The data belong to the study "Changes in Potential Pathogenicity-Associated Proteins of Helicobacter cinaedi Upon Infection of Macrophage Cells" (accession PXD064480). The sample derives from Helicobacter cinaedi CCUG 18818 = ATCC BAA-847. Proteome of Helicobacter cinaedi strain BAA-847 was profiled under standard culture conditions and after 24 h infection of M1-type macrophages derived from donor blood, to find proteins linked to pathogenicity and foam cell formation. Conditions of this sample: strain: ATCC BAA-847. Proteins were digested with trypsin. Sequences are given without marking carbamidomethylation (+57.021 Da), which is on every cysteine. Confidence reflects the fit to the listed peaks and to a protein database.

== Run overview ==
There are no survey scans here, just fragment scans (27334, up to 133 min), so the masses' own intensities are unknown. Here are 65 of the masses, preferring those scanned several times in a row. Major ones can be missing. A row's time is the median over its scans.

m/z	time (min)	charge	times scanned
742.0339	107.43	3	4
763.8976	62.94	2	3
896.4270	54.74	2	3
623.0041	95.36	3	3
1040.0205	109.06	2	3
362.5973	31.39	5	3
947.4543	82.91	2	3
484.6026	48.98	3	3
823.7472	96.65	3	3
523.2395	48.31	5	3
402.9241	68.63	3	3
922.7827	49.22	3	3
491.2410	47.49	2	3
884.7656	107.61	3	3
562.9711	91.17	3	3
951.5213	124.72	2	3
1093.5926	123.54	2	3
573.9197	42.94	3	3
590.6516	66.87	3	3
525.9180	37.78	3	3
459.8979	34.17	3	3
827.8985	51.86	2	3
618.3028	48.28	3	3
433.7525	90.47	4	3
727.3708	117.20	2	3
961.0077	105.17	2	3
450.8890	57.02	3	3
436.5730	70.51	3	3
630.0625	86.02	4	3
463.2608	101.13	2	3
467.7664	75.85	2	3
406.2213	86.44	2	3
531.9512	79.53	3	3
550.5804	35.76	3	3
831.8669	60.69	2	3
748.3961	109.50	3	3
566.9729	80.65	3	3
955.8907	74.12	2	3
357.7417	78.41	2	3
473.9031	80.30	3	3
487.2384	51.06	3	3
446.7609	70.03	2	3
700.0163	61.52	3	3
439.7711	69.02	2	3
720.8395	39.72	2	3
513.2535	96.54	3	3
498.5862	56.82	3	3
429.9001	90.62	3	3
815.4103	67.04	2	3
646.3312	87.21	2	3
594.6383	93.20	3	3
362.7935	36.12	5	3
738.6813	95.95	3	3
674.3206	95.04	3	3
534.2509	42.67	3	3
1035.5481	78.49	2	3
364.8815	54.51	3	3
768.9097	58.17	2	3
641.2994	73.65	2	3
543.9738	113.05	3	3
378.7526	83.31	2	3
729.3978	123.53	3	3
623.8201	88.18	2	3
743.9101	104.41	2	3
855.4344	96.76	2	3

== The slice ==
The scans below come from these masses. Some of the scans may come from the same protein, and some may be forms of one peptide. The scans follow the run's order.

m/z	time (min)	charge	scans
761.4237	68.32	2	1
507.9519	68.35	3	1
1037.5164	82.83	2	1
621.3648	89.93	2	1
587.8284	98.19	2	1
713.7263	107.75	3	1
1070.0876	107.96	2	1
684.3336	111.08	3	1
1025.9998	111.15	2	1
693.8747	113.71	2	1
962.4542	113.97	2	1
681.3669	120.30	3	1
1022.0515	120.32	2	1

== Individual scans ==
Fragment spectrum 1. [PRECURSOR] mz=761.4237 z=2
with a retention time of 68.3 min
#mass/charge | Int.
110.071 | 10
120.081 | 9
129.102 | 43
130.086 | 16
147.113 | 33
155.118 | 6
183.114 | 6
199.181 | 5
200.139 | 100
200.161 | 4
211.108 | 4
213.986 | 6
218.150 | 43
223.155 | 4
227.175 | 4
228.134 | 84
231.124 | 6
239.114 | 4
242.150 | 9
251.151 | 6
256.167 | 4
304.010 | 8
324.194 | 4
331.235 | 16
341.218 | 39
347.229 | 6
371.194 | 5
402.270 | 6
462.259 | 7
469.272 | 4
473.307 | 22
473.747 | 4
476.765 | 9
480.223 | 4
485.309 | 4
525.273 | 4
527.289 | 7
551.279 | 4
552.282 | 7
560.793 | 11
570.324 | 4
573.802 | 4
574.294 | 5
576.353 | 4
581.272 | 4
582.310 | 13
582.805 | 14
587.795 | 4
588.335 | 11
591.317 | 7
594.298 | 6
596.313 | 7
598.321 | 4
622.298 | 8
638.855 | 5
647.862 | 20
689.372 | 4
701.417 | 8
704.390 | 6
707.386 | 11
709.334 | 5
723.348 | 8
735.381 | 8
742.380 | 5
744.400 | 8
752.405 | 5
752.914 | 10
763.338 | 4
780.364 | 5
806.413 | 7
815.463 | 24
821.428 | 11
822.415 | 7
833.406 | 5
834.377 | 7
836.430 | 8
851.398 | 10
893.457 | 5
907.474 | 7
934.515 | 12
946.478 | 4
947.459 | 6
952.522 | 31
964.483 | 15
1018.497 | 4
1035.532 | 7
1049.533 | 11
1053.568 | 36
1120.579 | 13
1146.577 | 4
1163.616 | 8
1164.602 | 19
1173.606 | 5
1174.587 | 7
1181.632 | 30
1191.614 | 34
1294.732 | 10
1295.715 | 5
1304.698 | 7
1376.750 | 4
Assignments: 147.11 (y1 +K); 218.15 (y2 +A); 331.24 (y3 +L); 402.27 (y4 +A); 473.31 (y5 +A); 588.34 (y6 +D); 701.42 (y7 +I); 815.46 (y8 +N); 952.52 (y9 +H); 476.77 (y9++); 1053.57 (y10 +T); 527.29 (y10++); 1181.63 (y11 +Q); 591.32 (y11++); 647.86 (y12++ +I); 228.13 (b2 +NL); 341.22 (b3 +I); 469.27 (b4 +Q); 570.32 (b5 +T); 707.39 (b6 +H); 821.43 (b7 +N); 934.52 (b8 +I); 1049.53 (b9 +D); 525.27 (b9++); 1120.58 (b10 +A); 560.79 (b10++); 1191.61 (b11 +A); 596.31 (b11++); 1304.70 (b12 +L); 129.10 (y1-H2O); 130.09 (y1-NH3); 1163.62 (y11-H2O); 1164.60 (y11-NH3); 582.31 (y11-H2O++); 582.81 (y11-NH3++); 638.86 (y12-H2O++); 211.11 (b2-NH3); 324.19 (b3-NH3); 689.37 (b6-H2O); 552.28 (b10-NH3++); 1173.61 (b11-H2O); 1174.59 (b11-NH3); 587.80 (b11-NH3++); 200.14 (a2); 752.91 (p-NH3++); 199.18 (internal-LI-CO); 227.18 (internal-LI); 239.11 (internal-TH); 242.15 (internal-IQ); 256.17 (internal-AAL); 371.19 (internal-IDAA); 480.22 (internal-HNID); 110.07 (imm H)
Peptide call: NLIQTHNIDAALAK 99%
Source protein: ABC transporter permease protein (HCBAA847_2203, A0AAI8QI50)

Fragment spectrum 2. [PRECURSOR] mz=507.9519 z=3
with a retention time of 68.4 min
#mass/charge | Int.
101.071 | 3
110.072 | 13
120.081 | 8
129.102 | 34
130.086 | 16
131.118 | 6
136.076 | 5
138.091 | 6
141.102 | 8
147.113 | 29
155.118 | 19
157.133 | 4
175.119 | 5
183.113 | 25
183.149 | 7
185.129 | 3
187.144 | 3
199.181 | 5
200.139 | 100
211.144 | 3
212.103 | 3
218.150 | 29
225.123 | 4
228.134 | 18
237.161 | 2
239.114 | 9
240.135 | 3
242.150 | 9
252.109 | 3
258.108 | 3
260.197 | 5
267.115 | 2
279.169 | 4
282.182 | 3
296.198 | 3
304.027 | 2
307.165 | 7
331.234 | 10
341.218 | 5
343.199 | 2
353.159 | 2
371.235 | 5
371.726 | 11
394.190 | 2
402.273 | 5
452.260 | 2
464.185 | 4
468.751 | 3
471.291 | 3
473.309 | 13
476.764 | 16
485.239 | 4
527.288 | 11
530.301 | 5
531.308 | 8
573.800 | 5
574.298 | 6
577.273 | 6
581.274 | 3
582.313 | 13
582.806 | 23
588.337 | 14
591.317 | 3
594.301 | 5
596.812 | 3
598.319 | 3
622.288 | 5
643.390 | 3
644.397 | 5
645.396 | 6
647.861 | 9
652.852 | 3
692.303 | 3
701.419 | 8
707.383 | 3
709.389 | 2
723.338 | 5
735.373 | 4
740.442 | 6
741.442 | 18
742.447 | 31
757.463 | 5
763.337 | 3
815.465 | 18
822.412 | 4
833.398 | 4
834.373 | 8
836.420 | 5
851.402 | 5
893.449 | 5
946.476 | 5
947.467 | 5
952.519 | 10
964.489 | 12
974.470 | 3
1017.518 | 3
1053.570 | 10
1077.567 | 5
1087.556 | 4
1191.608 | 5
Same neutral mass as scan 1, at another charge and at about the same time. Recurring here: that scan's y7, y8, y9, y9++, y10, y10++, y11++ and y12++.
Assignments: 147.11 (y1 +K); 218.15 (y2 +A); 331.23 (y3 +L); 402.27 (y4 +A); 473.31 (y5 +A); 237.16 (y5++); 588.34 (y6 +D); 701.42 (y7 +I); 815.47 (y8 +N); 952.52 (y9 +H); 476.76 (y9++); 1053.57 (y10 +T); 527.29 (y10++); 591.32 (y11++ +Q); 647.86 (y12++ +I); 228.13 (b2 +NL); 341.22 (b3 +I); 707.38 (b6 +QTH); 1191.61 (b11); 652.85 (b12++ +L); 129.10 (y1-H2O); 130.09 (y1-NH3); 582.31 (y11-H2O++); 582.81 (y11-NH3++); 200.14 (a2); 157.13 (internal-AL-CO); 185.13 (internal-AL); 239.11 (internal-TH); 242.15 (internal-IQ); 252.11 (internal-HN); 258.11 (internal-DAA); 343.20 (internal-IQT); 353.16 (internal-THN); 101.07 (imm Q); 110.07 (imm H)
Peptide call: NLIQTHNIDAALAK 99%
Source protein: ABC transporter permease protein (HCBAA847_2203, A0AAI8QI50)

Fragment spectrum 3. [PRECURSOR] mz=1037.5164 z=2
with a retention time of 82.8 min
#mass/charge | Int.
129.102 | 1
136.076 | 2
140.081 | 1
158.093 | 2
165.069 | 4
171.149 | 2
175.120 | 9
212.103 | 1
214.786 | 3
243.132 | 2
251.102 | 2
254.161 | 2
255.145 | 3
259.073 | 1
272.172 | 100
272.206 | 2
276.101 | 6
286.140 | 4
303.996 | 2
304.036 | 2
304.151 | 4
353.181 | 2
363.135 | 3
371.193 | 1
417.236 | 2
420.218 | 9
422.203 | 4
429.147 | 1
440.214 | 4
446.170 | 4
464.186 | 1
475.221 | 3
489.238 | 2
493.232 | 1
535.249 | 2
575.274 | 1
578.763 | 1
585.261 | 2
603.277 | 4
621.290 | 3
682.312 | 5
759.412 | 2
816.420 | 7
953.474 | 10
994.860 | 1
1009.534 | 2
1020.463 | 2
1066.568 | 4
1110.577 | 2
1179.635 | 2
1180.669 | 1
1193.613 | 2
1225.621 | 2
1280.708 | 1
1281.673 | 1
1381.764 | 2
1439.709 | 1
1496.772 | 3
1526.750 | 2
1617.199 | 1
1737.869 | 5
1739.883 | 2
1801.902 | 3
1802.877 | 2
Assignments: none
Peptide call: no confident match

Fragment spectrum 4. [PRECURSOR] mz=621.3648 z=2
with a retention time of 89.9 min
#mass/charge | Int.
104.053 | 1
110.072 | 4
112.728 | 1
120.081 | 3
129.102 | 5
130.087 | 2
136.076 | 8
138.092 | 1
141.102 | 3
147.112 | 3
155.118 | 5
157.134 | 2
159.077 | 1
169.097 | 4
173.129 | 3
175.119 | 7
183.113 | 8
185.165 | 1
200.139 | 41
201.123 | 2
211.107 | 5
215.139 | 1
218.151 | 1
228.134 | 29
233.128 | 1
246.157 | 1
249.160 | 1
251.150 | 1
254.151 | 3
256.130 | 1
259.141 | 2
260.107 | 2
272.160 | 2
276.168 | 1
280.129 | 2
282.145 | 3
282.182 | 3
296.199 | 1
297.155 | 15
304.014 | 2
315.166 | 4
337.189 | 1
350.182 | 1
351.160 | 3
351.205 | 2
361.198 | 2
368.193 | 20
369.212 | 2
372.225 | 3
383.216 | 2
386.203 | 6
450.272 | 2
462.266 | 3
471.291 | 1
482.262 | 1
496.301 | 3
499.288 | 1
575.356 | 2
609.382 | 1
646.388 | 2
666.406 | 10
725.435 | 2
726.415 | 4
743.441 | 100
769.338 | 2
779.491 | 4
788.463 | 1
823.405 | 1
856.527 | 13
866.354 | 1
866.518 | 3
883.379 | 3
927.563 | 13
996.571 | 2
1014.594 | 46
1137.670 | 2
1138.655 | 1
Assignments: 175.12 (y1 +R); 276.17 (y2 +T); 462.27 (y4 +SV); 575.36 (y5 +I); 646.39 (y6 +A); 743.44 (y7 +P); 372.23 (y7++); 856.53 (y8 +I); 927.56 (y9 +A); 1014.59 (y10 +S); 228.13 (b2 +NL); 315.17 (b3 +S); 386.20 (b4 +A); 499.29 (b5 +I); 259.14 (y2-NH3); 725.44 (y7-H2O); 726.42 (y7-NH3); 211.11 (b2-NH3); 297.16 (b3-H2O); 368.19 (b4-H2O); 482.26 (b5-NH3); 200.14 (a2); 471.29 (a5); 141.10 (internal-PA-CO); 159.08 (internal-SA); 169.10 (internal-PA); 173.13 (internal-LS-CO); 183.11 (internal-LS-H2O); 201.12 (internal-LS); 254.15 (internal-LSA-H2O); 272.16 (internal-LSA); 282.18 (internal-AIP); 369.21 (internal-SAIP)
Peptide call: NLSAIPAISVTR 99%
Source protein: ABC transporter permease protein (HCBAA847_2203, A0AAI8QI50)

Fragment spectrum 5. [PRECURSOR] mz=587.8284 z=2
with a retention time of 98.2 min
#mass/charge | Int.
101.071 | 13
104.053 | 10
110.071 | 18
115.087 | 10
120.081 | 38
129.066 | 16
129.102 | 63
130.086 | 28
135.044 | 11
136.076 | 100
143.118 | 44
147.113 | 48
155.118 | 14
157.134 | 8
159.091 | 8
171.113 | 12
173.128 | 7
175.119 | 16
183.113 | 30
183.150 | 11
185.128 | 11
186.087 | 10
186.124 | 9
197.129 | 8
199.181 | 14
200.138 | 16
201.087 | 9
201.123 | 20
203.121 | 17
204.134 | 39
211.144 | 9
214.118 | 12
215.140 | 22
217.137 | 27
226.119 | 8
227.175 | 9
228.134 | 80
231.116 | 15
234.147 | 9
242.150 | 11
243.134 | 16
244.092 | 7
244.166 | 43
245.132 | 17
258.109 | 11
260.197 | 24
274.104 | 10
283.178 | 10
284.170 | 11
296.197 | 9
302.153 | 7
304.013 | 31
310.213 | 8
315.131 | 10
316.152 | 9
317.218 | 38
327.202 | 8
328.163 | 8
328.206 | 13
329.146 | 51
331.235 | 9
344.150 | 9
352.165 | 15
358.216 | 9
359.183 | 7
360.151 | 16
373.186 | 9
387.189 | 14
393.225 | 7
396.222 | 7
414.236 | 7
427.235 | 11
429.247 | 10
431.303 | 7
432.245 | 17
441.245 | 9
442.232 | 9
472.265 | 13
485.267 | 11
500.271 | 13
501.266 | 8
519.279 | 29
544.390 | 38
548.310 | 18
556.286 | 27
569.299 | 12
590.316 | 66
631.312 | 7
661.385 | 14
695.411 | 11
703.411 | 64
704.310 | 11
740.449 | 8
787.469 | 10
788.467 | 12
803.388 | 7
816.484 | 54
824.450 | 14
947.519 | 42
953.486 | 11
Assignments: 147.11 (y1 +K); 204.13 (y2 +G); 317.22 (y3 +L); 432.25 (y4 +D); 519.28 (y5 +S); 590.32 (y6 +A); 816.48 (y8 +LL); 947.52 (y9 +M); 129.07 (b2 +GA); 228.13 (b3 +V); 129.10 (y1-H2O); 130.09 (y1-NH3); 186.12 (y2-H2O); 414.24 (y4-H2O); 501.27 (y5-H2O); 101.07 (a2); 200.14 (a3); 274.10 (internal-ASD); 302.15 (internal-AVM); 316.15 (internal-SDL); 358.22 (internal-MLL); 387.19 (internal-LASD); 104.05 (imm M)
Peptide call: GAVMLLASDLGK 99%
Source protein: 3-oxoacyl-[acyl-carrier-protein] reductase (HCBAA847_0755, A0AAI8QGS3)

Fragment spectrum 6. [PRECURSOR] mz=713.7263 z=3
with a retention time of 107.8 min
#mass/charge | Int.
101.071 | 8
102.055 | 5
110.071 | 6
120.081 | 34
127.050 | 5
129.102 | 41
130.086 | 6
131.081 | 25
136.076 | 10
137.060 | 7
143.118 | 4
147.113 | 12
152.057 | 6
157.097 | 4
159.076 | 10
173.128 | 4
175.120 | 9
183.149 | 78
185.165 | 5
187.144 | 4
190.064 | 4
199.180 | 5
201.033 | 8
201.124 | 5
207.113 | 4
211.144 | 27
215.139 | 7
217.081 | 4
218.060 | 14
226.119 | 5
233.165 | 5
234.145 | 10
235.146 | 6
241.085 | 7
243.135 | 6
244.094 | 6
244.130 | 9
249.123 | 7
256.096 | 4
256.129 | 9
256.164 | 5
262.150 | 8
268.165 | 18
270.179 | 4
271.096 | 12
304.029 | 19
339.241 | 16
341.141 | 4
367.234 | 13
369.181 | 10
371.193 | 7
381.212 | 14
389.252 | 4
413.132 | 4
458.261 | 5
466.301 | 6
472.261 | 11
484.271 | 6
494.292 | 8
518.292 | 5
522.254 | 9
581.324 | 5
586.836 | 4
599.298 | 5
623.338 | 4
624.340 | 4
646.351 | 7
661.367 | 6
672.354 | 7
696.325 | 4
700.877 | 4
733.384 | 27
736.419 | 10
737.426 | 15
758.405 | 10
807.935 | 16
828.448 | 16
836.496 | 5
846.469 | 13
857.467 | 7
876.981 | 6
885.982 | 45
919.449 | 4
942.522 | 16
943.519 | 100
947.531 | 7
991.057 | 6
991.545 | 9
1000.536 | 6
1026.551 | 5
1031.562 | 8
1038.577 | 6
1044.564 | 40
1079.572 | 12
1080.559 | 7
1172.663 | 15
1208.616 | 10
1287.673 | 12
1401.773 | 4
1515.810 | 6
Assignments: 175.12 (y1 +R); 389.25 (y3 +LT); 518.29 (y4 +E); 646.35 (y5 +Q); 733.38 (y6 +S); 846.47 (y7 +L); 943.52 (y8 +P); 472.26 (y8++); 1044.56 (y9 +T); 1172.66 (y10 +K); 586.84 (y10++); 1287.67 (y11 +D); 1515.81 (y13 +DL); 758.41 (y13++); 807.94 (y14++ +V); 857.47 (y15++ +V); 885.98 (y16++ +G); 942.52 (y17++ +I); 991.06 (y18++ +P); 159.08 (b2 +SA); 256.13 (b3 +P); 828.45 (y7-H2O); 876.98 (y16-H2O++); 131.08 (a2); 256.16 (internal-GVV); 268.17 (internal-PIG); 270.18 (internal-IGV); 367.23 (internal-PIGV); 371.19 (internal-QEL); 458.26 (internal-LDKT); 466.30 (internal-PIGVV); 581.32 (internal-PIGVVD); 101.07 (imm Q); 102.06 (imm E)
Peptide call: SAPIGVVDLDKTPLSQELTR 99%
Source protein: ABC transporter permease protein (HCBAA847_2203, A0AAI8QI50)

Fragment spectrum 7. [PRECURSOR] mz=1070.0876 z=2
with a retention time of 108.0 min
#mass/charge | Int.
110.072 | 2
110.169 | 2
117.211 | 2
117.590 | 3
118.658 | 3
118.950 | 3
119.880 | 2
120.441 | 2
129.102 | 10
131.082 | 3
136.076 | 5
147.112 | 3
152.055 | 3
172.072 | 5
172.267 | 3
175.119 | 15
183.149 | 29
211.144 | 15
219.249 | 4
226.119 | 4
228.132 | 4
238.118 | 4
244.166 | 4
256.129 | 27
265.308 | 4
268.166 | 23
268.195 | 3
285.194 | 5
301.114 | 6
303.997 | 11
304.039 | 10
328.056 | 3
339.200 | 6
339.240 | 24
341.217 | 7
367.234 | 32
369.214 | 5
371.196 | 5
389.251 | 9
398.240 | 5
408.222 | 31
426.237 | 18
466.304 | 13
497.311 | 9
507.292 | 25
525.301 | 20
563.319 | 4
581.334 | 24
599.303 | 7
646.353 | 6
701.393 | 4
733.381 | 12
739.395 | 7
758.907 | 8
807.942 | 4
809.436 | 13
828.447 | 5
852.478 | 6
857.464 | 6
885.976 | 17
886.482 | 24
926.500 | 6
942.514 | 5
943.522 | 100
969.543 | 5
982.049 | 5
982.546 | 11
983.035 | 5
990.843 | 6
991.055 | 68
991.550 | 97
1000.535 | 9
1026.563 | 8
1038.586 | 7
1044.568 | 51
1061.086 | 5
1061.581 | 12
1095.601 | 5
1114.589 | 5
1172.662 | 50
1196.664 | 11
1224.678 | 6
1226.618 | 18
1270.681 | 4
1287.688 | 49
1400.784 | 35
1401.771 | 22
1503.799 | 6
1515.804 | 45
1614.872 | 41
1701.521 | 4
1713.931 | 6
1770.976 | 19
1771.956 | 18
The same neutral mass as scan 6, in a different charge state and at about the same time. Recurring here: scan 6's y10, y11, y13, y14++, y15++, y16++, y17++ and y18++.
Assignments: 175.12 (y1 +R); 389.25 (y3 +LT); 646.35 (y5 +QE); 733.38 (y6 +S); 943.52 (y8 +PL); 1044.57 (y9 +T); 1172.66 (y10 +K); 1287.69 (y11 +D); 1400.78 (y12 +L); 1515.80 (y13 +D); 1614.87 (y14 +V); 807.94 (y14++); 1713.93 (y15 +V); 857.46 (y15++); 1770.98 (y16 +G); 885.98 (y16++); 942.51 (y17++ +I); 991.06 (y18++ +P); 1026.56 (y19++ +A); 256.13 (b3 +SAP); 369.21 (b4 +I); 426.24 (b5 +G); 525.30 (b6 +V); 739.40 (b8 +VD); 852.48 (b9 +L); 1095.60 (b11 +DK); 1196.66 (b12 +T); 983.04 (b19++); 828.45 (y7-H2O); 926.50 (y8-NH3); 1270.68 (y11-NH3); 982.05 (y18-H2O++); 982.55 (y18-NH3++); 238.12 (b3-H2O); 408.22 (b5-H2O); 507.29 (b6-H2O); 131.08 (a2); 228.13 (a3); 341.22 (a4); 398.24 (a5); 497.31 (a6); 1061.09 (p-H2O++); 1061.58 (p-NH3++); 183.15 (internal-PI-CO); 211.14 (internal-PI); 268.17 (internal-PIG); 339.20 (internal-APIG); 367.23 (internal-PIGV); 466.30 (internal-PIGVV); 581.33 (internal-PIGVVD); 886.48 (y16++ M+1); 991.55 (y18++ M+1)
Peptide call: SAPIGVVDLDKTPLSQELTR 99%
Source protein: ABC transporter permease protein (HCBAA847_2203, A0AAI8QI50)

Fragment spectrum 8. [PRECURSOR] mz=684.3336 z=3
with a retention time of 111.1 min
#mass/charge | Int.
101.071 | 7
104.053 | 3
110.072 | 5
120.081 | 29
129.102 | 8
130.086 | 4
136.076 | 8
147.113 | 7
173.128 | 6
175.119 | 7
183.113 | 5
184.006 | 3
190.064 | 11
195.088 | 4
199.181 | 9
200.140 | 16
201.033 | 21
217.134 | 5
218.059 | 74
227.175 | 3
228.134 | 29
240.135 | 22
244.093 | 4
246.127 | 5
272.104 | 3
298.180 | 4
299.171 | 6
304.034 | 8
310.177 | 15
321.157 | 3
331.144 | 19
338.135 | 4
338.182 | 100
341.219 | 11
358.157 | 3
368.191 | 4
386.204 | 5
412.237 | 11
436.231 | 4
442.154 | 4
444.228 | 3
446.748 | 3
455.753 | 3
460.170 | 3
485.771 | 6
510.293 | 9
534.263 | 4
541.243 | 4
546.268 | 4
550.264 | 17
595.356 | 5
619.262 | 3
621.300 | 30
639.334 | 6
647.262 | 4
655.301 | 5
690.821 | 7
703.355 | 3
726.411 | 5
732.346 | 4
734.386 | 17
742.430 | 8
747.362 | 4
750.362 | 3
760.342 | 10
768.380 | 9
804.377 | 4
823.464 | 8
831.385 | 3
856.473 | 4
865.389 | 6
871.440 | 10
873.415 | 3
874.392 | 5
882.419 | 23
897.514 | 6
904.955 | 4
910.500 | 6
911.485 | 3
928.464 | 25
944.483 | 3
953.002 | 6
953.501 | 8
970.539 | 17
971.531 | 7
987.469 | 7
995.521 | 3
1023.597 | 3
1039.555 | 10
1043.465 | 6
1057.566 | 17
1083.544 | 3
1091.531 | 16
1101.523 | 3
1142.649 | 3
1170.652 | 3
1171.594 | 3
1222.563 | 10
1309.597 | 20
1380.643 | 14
Assignments: 175.12 (y1 +R); 338.18 (y2 +Y); 550.26 (y4 +PD); 621.30 (y5 +A); 734.39 (y6 +I); 871.44 (y7 +H); 436.23 (y7++); 928.46 (y8 +G); 1091.53 (y9 +Y); 546.27 (y9++); 1222.56 (y10 +M); 1309.60 (y11 +S); 655.30 (y11++); 1380.64 (y12 +A); 690.82 (y12++); 747.36 (y13++ +I); 804.38 (y14++ +N); 218.06 (b2 +GC); 331.14 (b3 +I); 444.23 (b4 +I); 321.16 (y2-NH3); 541.24 (b5-NH3); 190.06 (a2); 195.09 (internal-GH); 199.18 (internal-II-CO); 200.14 (internal-IN-CO); 227.18 (internal-II); 228.13 (internal-IN); 299.17 (internal-NIA); 341.22 (internal-IIN); 386.20 (internal-NIAS); 104.05 (imm M); 110.07 (imm H); 136.08 (imm Y)
Peptide call: GCIINIASMYGHIAPDYR 99%
Source protein: 3-oxoacyl-[acyl-carrier-protein] reductase (HCBAA847_0755, A0AAI8QGS3)
Probably co-isolated: FPLRVELDSLNEESLYK (3+, m/z 684.69): 147.11 (y1); 310.18 (y2); 510.29 (y4); 639.33 (y5); 742.43 (b6); 768.38 (y6); 882.42 (y7); 970.54 (b8); 1057.57 (b9); 1170.65 (b10)

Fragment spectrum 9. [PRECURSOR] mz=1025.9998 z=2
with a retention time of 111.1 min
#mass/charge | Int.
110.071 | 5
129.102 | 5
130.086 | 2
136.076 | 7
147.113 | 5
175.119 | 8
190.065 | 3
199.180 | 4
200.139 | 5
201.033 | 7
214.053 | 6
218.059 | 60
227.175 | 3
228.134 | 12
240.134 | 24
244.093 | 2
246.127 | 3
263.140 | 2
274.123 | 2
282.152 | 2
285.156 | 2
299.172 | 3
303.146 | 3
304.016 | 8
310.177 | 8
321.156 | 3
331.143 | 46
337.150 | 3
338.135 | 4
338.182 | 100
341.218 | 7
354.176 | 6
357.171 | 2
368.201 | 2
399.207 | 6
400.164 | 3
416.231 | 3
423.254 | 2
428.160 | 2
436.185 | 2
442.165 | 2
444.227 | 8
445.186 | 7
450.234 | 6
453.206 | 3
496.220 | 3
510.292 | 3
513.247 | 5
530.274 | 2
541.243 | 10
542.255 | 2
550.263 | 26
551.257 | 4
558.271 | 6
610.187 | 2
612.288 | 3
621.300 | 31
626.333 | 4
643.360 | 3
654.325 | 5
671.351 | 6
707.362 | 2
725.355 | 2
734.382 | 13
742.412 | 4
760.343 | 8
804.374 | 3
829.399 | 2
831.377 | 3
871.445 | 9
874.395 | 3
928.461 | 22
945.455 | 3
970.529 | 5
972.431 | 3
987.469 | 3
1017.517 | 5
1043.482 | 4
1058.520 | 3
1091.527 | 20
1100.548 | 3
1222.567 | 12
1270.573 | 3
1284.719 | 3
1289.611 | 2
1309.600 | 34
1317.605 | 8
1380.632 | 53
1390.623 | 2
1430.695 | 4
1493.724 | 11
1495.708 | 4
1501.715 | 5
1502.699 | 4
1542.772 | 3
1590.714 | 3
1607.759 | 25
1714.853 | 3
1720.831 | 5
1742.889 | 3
The same neutral mass as scan 8, in a different charge state and at about the same time. The peaks in common include that scan's y6, y7, y8, y9, y10, y11, y12 and y14++.
Assignments: 175.12 (y1 +R); 338.18 (y2 +Y); 453.21 (y3 +D); 550.26 (y4 +P); 621.30 (y5 +A); 734.38 (y6 +I); 871.45 (y7 +H); 928.46 (y8 +G); 1091.53 (y9 +Y); 1222.57 (y10 +M); 1309.60 (y11 +S); 1380.63 (y12 +A); 1493.72 (y13 +I); 1607.76 (y14 +N); 804.37 (y14++); 1720.83 (y15 +I); 218.06 (b2 +GC); 331.14 (b3 +I); 444.23 (b4 +I); 558.27 (b5 +N); 671.35 (b6 +I); 1317.61 (b12); 1430.70 (b13 +I); 1501.72 (b14 +A); 321.16 (y2-NH3); 436.19 (y3-NH3); 541.24 (b5-NH3); 654.33 (b6-NH3); 725.36 (b7-NH3); 190.07 (a2); 303.15 (a3); 416.23 (a4); 530.27 (a5); 643.36 (a6); 1289.61 (a12); 199.18 (internal-II-CO); 200.14 (internal-IN-CO); 227.18 (internal-II); 228.13 (internal-IN); 246.13 (internal-CI-CO); 274.12 (internal-CI); 299.17 (internal-NIA); 341.22 (internal-IIN); 110.07 (imm H); 136.08 (imm Y)
Peptide call: GCIINIASMYGHIAPDYR 99%
Source protein: 3-oxoacyl-[acyl-carrier-protein] reductase (HCBAA847_0755, A0AAI8QGS3)
Probably co-isolated: FPLRVELDSLNEESLYK (2+, m/z 1026.54): 147.11 (y1); 310.18 (y2); 510.29 (y4); 970.53 (b8); 1542.77 (b13); 1742.89 (b15)

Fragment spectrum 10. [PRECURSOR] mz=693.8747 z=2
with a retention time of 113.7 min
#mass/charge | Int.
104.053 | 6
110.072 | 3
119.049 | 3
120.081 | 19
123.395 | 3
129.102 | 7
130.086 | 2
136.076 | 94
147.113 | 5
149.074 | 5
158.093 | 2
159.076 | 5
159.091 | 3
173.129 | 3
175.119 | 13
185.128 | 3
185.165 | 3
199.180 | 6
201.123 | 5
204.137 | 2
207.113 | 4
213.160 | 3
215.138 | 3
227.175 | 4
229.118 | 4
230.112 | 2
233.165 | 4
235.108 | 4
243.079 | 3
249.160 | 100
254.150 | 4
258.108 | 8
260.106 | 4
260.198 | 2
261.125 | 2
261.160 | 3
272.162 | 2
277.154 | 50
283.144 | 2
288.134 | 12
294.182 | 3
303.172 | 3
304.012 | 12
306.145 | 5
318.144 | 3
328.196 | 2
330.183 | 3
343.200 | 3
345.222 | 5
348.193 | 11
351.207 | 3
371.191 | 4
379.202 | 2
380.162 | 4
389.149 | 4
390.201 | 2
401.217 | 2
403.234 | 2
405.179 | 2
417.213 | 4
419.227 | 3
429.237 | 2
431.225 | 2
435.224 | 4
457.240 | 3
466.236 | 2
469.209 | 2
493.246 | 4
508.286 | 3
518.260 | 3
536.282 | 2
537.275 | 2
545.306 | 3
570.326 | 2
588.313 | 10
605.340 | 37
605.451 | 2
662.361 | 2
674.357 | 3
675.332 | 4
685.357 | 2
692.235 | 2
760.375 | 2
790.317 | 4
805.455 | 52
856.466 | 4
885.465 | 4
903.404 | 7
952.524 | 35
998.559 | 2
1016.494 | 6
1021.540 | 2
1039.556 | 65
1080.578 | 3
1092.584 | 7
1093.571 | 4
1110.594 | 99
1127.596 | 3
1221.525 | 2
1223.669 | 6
Assignments: 175.12 (y1 +R); 345.22 (y3 +GI); 508.29 (y4 +Y); 605.34 (y5 +P); 805.46 (y7 +LS); 403.23 (y7++); 952.52 (y8 +F); 1039.56 (y9 +S); 1110.59 (y10 +A); 1223.67 (y11 +L); 277.15 (b2 +YL); 348.19 (b3 +A); 435.22 (b4 +S); 158.09 (y1-NH3); 328.20 (y3-NH3); 588.31 (y5-NH3); 674.36 (y6-H2O); 1021.54 (y9-H2O); 1092.58 (y10-H2O); 1093.57 (y10-NH3); 330.18 (b3-H2O); 417.21 (b4-H2O); 249.16 (a2); 685.36 (p-NH3++); 159.08 (internal-AS); 173.13 (internal-LS-CO); 185.13 (internal-LA); 201.12 (internal-LS); 207.11 (internal-SF-CO); 233.17 (internal-FL-CO); 235.11 (internal-SF); 254.15 (internal-LAS-H2O); 261.13 (internal-PY); 261.16 (internal-FL); 272.16 (internal-LAS); 288.13 (internal-ASF-H2O); 306.15 (internal-ASF); 318.14 (internal-PYG); 405.18 (internal-SPYG); 419.23 (internal-LASF); 431.23 (internal-PYGI); 120.08 (imm F); 136.08 (imm Y)
Peptide call: YLASFLSPYGIR 99%
Source protein: 3-oxoacyl-[acyl-carrier-protein] reductase (HCBAA847_0755, A0AAI8QGS3)

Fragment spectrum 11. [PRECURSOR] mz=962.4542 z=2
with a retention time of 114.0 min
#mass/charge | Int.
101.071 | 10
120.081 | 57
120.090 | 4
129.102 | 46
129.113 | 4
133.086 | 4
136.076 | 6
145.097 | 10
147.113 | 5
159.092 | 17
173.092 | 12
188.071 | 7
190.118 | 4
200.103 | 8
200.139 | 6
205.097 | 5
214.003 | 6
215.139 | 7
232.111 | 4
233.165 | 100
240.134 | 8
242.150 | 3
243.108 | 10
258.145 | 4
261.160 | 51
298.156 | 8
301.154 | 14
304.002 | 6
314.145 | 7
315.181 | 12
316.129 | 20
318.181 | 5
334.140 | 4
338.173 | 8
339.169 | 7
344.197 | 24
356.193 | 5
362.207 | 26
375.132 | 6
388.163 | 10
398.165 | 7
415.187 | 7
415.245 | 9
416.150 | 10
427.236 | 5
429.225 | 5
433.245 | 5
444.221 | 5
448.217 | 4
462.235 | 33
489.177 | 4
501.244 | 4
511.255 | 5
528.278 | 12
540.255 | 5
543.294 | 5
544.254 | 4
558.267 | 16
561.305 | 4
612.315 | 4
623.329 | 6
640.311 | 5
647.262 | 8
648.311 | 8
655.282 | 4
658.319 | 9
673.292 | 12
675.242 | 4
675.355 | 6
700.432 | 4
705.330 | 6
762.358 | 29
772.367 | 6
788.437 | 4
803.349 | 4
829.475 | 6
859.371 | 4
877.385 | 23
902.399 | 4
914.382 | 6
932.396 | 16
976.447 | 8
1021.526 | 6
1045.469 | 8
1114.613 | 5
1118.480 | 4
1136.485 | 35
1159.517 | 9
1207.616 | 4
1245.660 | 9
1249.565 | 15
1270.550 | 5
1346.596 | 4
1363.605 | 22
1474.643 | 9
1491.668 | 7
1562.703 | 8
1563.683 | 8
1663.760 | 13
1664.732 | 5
Assignments: 205.10 (y1 +W); 334.14 (y2 +E); 462.24 (y3 +K); 648.31 (y4 +W); 705.33 (y5 +G); 762.36 (y6 +G); 877.39 (y7 +D); 976.45 (y8 +V); 1136.49 (y9 +C); 1249.57 (y10 +I); 1363.61 (y11 +N); 1491.67 (y12 +Q); 1562.70 (y13 +A); 1663.76 (y14 +T); 261.16 (b2 +FI); 362.21 (b3 +T); 433.25 (b4 +A); 561.31 (b5 +Q); 788.44 (b7 +NI); 316.13 (y2-H2O); 444.22 (y3-H2O); 859.37 (y7-H2O); 1118.48 (y9-H2O); 1346.60 (y11-NH3); 1474.64 (y12-NH3); 344.20 (b3-H2O); 543.29 (b5-H2O); 658.32 (b6-NH3); 233.17 (a2); 145.10 (internal-TA-CO); 173.09 (internal-TA); 200.10 (internal-AQ); 215.14 (internal-IT); 240.13 (internal-KE-H2O); 243.11 (internal-QN); 258.15 (internal-KE); 314.15 (internal-AQN); 315.18 (internal-WK); 356.19 (internal-QNI); 375.13 (internal-CVD); 388.16 (internal-NIC); 429.23 (internal-GGWK); 501.24 (internal-GWKE); 101.07 (imm Q); 120.08 (imm F); 159.09 (imm W)
Peptide call: FITAQNICVDGGWKEW 99%
Source protein: 3-oxoacyl-[acyl-carrier-protein] reductase (HCBAA847_0755, A0AAI8QGS3)

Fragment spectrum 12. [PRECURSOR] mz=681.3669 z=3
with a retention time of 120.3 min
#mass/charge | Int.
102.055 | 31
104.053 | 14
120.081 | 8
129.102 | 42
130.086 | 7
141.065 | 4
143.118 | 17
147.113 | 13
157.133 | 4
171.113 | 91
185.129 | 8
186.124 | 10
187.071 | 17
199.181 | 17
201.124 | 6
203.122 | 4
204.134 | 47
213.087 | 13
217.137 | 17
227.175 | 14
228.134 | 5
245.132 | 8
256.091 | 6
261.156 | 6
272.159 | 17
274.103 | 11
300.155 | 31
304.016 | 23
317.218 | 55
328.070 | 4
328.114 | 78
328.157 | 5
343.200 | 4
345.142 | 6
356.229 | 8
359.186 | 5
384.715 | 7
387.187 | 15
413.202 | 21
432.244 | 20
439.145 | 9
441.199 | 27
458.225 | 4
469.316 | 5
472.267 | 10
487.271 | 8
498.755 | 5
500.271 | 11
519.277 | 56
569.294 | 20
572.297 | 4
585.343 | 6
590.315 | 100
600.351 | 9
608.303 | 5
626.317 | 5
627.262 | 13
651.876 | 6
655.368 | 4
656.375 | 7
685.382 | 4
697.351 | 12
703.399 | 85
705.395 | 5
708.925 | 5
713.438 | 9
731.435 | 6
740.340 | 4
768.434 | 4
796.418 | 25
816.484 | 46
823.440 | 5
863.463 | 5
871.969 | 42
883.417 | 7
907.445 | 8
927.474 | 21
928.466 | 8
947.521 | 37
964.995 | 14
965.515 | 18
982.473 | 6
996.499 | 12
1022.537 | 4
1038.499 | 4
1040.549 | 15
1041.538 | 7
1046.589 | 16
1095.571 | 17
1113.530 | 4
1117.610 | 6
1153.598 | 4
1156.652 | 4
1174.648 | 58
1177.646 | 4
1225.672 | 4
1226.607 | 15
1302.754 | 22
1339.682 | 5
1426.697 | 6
Against scan 5, the neutral mass is about 867.44 Da heavier. Shared peaks include that scan's y1, y2, y3, y4, y5, y6, y8 and y9. Shifted by that mass: scan 5's b2 to 996.50 (b10 here), b3 to 1095.57 (b11 here).
Assignments: 147.11 (y1 +K); 204.13 (y2 +G); 317.22 (y3 +L); 432.24 (y4 +D); 519.28 (y5 +S); 590.32 (y6 +A); 703.40 (y7 +L); 816.48 (y8 +L); 947.52 (y9 +M); 1046.59 (y10 +V); 1174.65 (y12 +GA); 1302.75 (y13 +K); 651.88 (y13++); 823.44 (y16++ +DDL); 871.97 (y17++ +P); 965.00 (y19++ +GE); 171.11 (b2 +IG); 300.16 (b3 +E); 627.26 (b6 +PDD); 740.34 (b7 +L); 996.50 (b10 +KGA); 498.76 (b10++); 1095.57 (b11 +V); 1226.61 (b12 +M); 1339.68 (b13 +L); 129.10 (y1-H2O); 130.09 (y1-NH3); 186.12 (y2-H2O); 572.30 (y6-H2O); 685.38 (y7-H2O); 343.20 (y7-H2O++); 863.46 (y17-NH3++); 907.45 (b9-H2O); 143.12 (a2); 272.16 (a3); 157.13 (internal-LA-CO); 185.13 (internal-LA); 187.07 (internal-GE); 199.18 (internal-LL-CO); 213.09 (internal-PD); 217.14 (internal-ML-CO); 227.18 (internal-LL); 228.13 (internal-GAV); 245.13 (internal-ML); 256.09 (internal-ASD-H2O); 274.10 (internal-ASD); 328.11 (internal-PDD); 356.23 (internal-KGAV); 387.19 (internal-LASD); 441.20 (internal-PDDL); 569.29 (internal-PDDLK); 626.32 (internal-PDDLKG); 102.06 (imm E); 104.05 (imm M)
Peptide call: IGEPDDLKGAVMLLASDLGK 99%
Source protein: 3-oxoacyl-[acyl-carrier-protein] reductase (HCBAA847_0755, A0AAI8QGS3)

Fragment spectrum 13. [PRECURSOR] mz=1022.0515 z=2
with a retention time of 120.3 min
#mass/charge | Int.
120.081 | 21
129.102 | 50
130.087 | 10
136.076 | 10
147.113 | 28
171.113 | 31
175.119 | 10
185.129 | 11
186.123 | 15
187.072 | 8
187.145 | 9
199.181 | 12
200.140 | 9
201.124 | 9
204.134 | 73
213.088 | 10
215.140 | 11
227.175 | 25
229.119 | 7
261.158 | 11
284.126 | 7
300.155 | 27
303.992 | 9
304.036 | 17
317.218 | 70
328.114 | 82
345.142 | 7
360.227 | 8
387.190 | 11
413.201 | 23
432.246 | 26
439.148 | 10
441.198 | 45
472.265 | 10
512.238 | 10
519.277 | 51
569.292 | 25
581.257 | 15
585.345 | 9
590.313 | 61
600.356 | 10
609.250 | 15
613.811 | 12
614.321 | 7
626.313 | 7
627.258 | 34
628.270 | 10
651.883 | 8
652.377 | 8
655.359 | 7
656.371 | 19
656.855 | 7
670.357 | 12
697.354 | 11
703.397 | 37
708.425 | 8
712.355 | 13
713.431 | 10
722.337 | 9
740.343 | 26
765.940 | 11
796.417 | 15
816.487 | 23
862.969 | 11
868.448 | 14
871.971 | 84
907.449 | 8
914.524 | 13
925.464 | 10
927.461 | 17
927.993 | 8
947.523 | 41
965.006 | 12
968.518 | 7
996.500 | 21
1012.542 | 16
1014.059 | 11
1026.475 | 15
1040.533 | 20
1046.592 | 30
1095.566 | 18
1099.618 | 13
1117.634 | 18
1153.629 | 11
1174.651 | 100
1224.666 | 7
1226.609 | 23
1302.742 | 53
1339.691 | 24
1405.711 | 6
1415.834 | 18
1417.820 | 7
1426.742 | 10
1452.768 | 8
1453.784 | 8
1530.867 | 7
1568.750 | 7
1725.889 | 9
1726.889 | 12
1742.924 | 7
Assignments: 147.11 (y1 +K); 204.13 (y2 +G); 317.22 (y3 +L); 432.25 (y4 +D); 519.28 (y5 +S); 590.31 (y6 +A); 703.40 (y7 +L); 816.49 (y8 +L); 947.52 (y9 +M); 1046.59 (y10 +V); 1117.63 (y11 +A); 1174.65 (y12 +G); 1302.74 (y13 +K); 651.88 (y13++); 1415.83 (y14 +L); 708.43 (y14++); 1530.87 (y15 +D); 765.94 (y15++); 1742.92 (y17 +PD); 871.97 (y17++); 965.01 (y19++ +GE); 171.11 (b2 +IG); 300.16 (b3 +E); 512.24 (b5 +PD); 627.26 (b6 +D); 740.34 (b7 +L); 868.45 (b8 +K); 925.46 (b9 +G); 996.50 (b10 +A); 1095.57 (b11 +V); 1226.61 (b12 +M); 613.81 (b12++); 1339.69 (b13 +L); 670.36 (b13++); 1452.77 (b14 +L); 1725.89 (b17 +ASD); 129.10 (y1-H2O); 130.09 (y1-NH3); 186.12 (y2-H2O); 1099.62 (y11-H2O); 862.97 (y17-H2O++); 927.99 (y18-NH3++); 609.25 (b6-H2O); 722.34 (b7-H2O); 907.45 (b9-H2O); 712.36 (a7); 1012.54 (p-H2O++); 185.13 (internal-LA); 187.07 (internal-GE); 199.18 (internal-LL-CO); 201.12 (internal-DL-CO); 213.09 (internal-PD); 227.18 (internal-LL); 229.12 (internal-DL); 284.13 (internal-GEP); 328.11 (internal-PDD); 387.19 (internal-LASD); 441.20 (internal-PDDL); 569.29 (internal-PDDLK); 626.31 (internal-PDDLKG); 1726.89 (b17 M+1)
Peptide call: IGEPDDLKGAVMLLASDLGK at M+1 99%
Source protein: 3-oxoacyl-[acyl-carrier-protein] reductase (HCBAA847_0755, A0AAI8QGS3)

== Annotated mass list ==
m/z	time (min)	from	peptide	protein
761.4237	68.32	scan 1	NLIQTHNIDAALAK	ABC transporter permease protein (A0AAI8QI50)
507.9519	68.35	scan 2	NLIQTHNIDAALAK	ABC transporter permease protein (A0AAI8QI50)
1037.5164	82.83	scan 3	unlabelled	-
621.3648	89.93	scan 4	NLSAIPAISVTR	ABC transporter permease protein (A0AAI8QI50)
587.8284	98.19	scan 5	GAVMLLASDLGK	3-oxoacyl-[acyl-carrier-protein] reductase (A0AAI8QGS3)
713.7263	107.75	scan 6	SAPIGVVDLDKTPLSQELTR	ABC transporter permease protein (A0AAI8QI50)
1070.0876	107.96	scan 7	SAPIGVVDLDKTPLSQELTR	ABC transporter permease protein (A0AAI8QI50)
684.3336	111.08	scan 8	GCIINIASMYGHIAPDYR	3-oxoacyl-[acyl-carrier-protein] reductase (A0AAI8QGS3)
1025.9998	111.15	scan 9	GCIINIASMYGHIAPDYR	3-oxoacyl-[acyl-carrier-protein] reductase (A0AAI8QGS3)
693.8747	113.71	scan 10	YLASFLSPYGIR	3-oxoacyl-[acyl-carrier-protein] reductase (A0AAI8QGS3)
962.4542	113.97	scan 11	FITAQNICVDGGWKEW	3-oxoacyl-[acyl-carrier-protein] reductase (A0AAI8QGS3)
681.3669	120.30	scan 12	IGEPDDLKGAVMLLASDLGK	3-oxoacyl-[acyl-carrier-protein] reductase (A0AAI8QGS3)
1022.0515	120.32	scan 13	IGEPDDLKGAVMLLASDLGK at M+1	3-oxoacyl-[acyl-carrier-protein] reductase (A0AAI8QGS3)

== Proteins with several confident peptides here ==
- Scans 1, 2, 4, 6 and 7: 3 peptides of ABC transporter permease protein (HCBAA847_2203, A0AAI8QI50). These scans cover residues 51-82 and 156-169 of its 391 residues.
- Scans 5, 8, 9, 10, 11, 12 and 13: 5 peptides of 3-oxoacyl-[acyl-carrier-protein] reductase (HCBAA847_0755, A0AAI8QGS3). These scans cover residues 141-158, 184-195 and 228-263 of its 263 residues.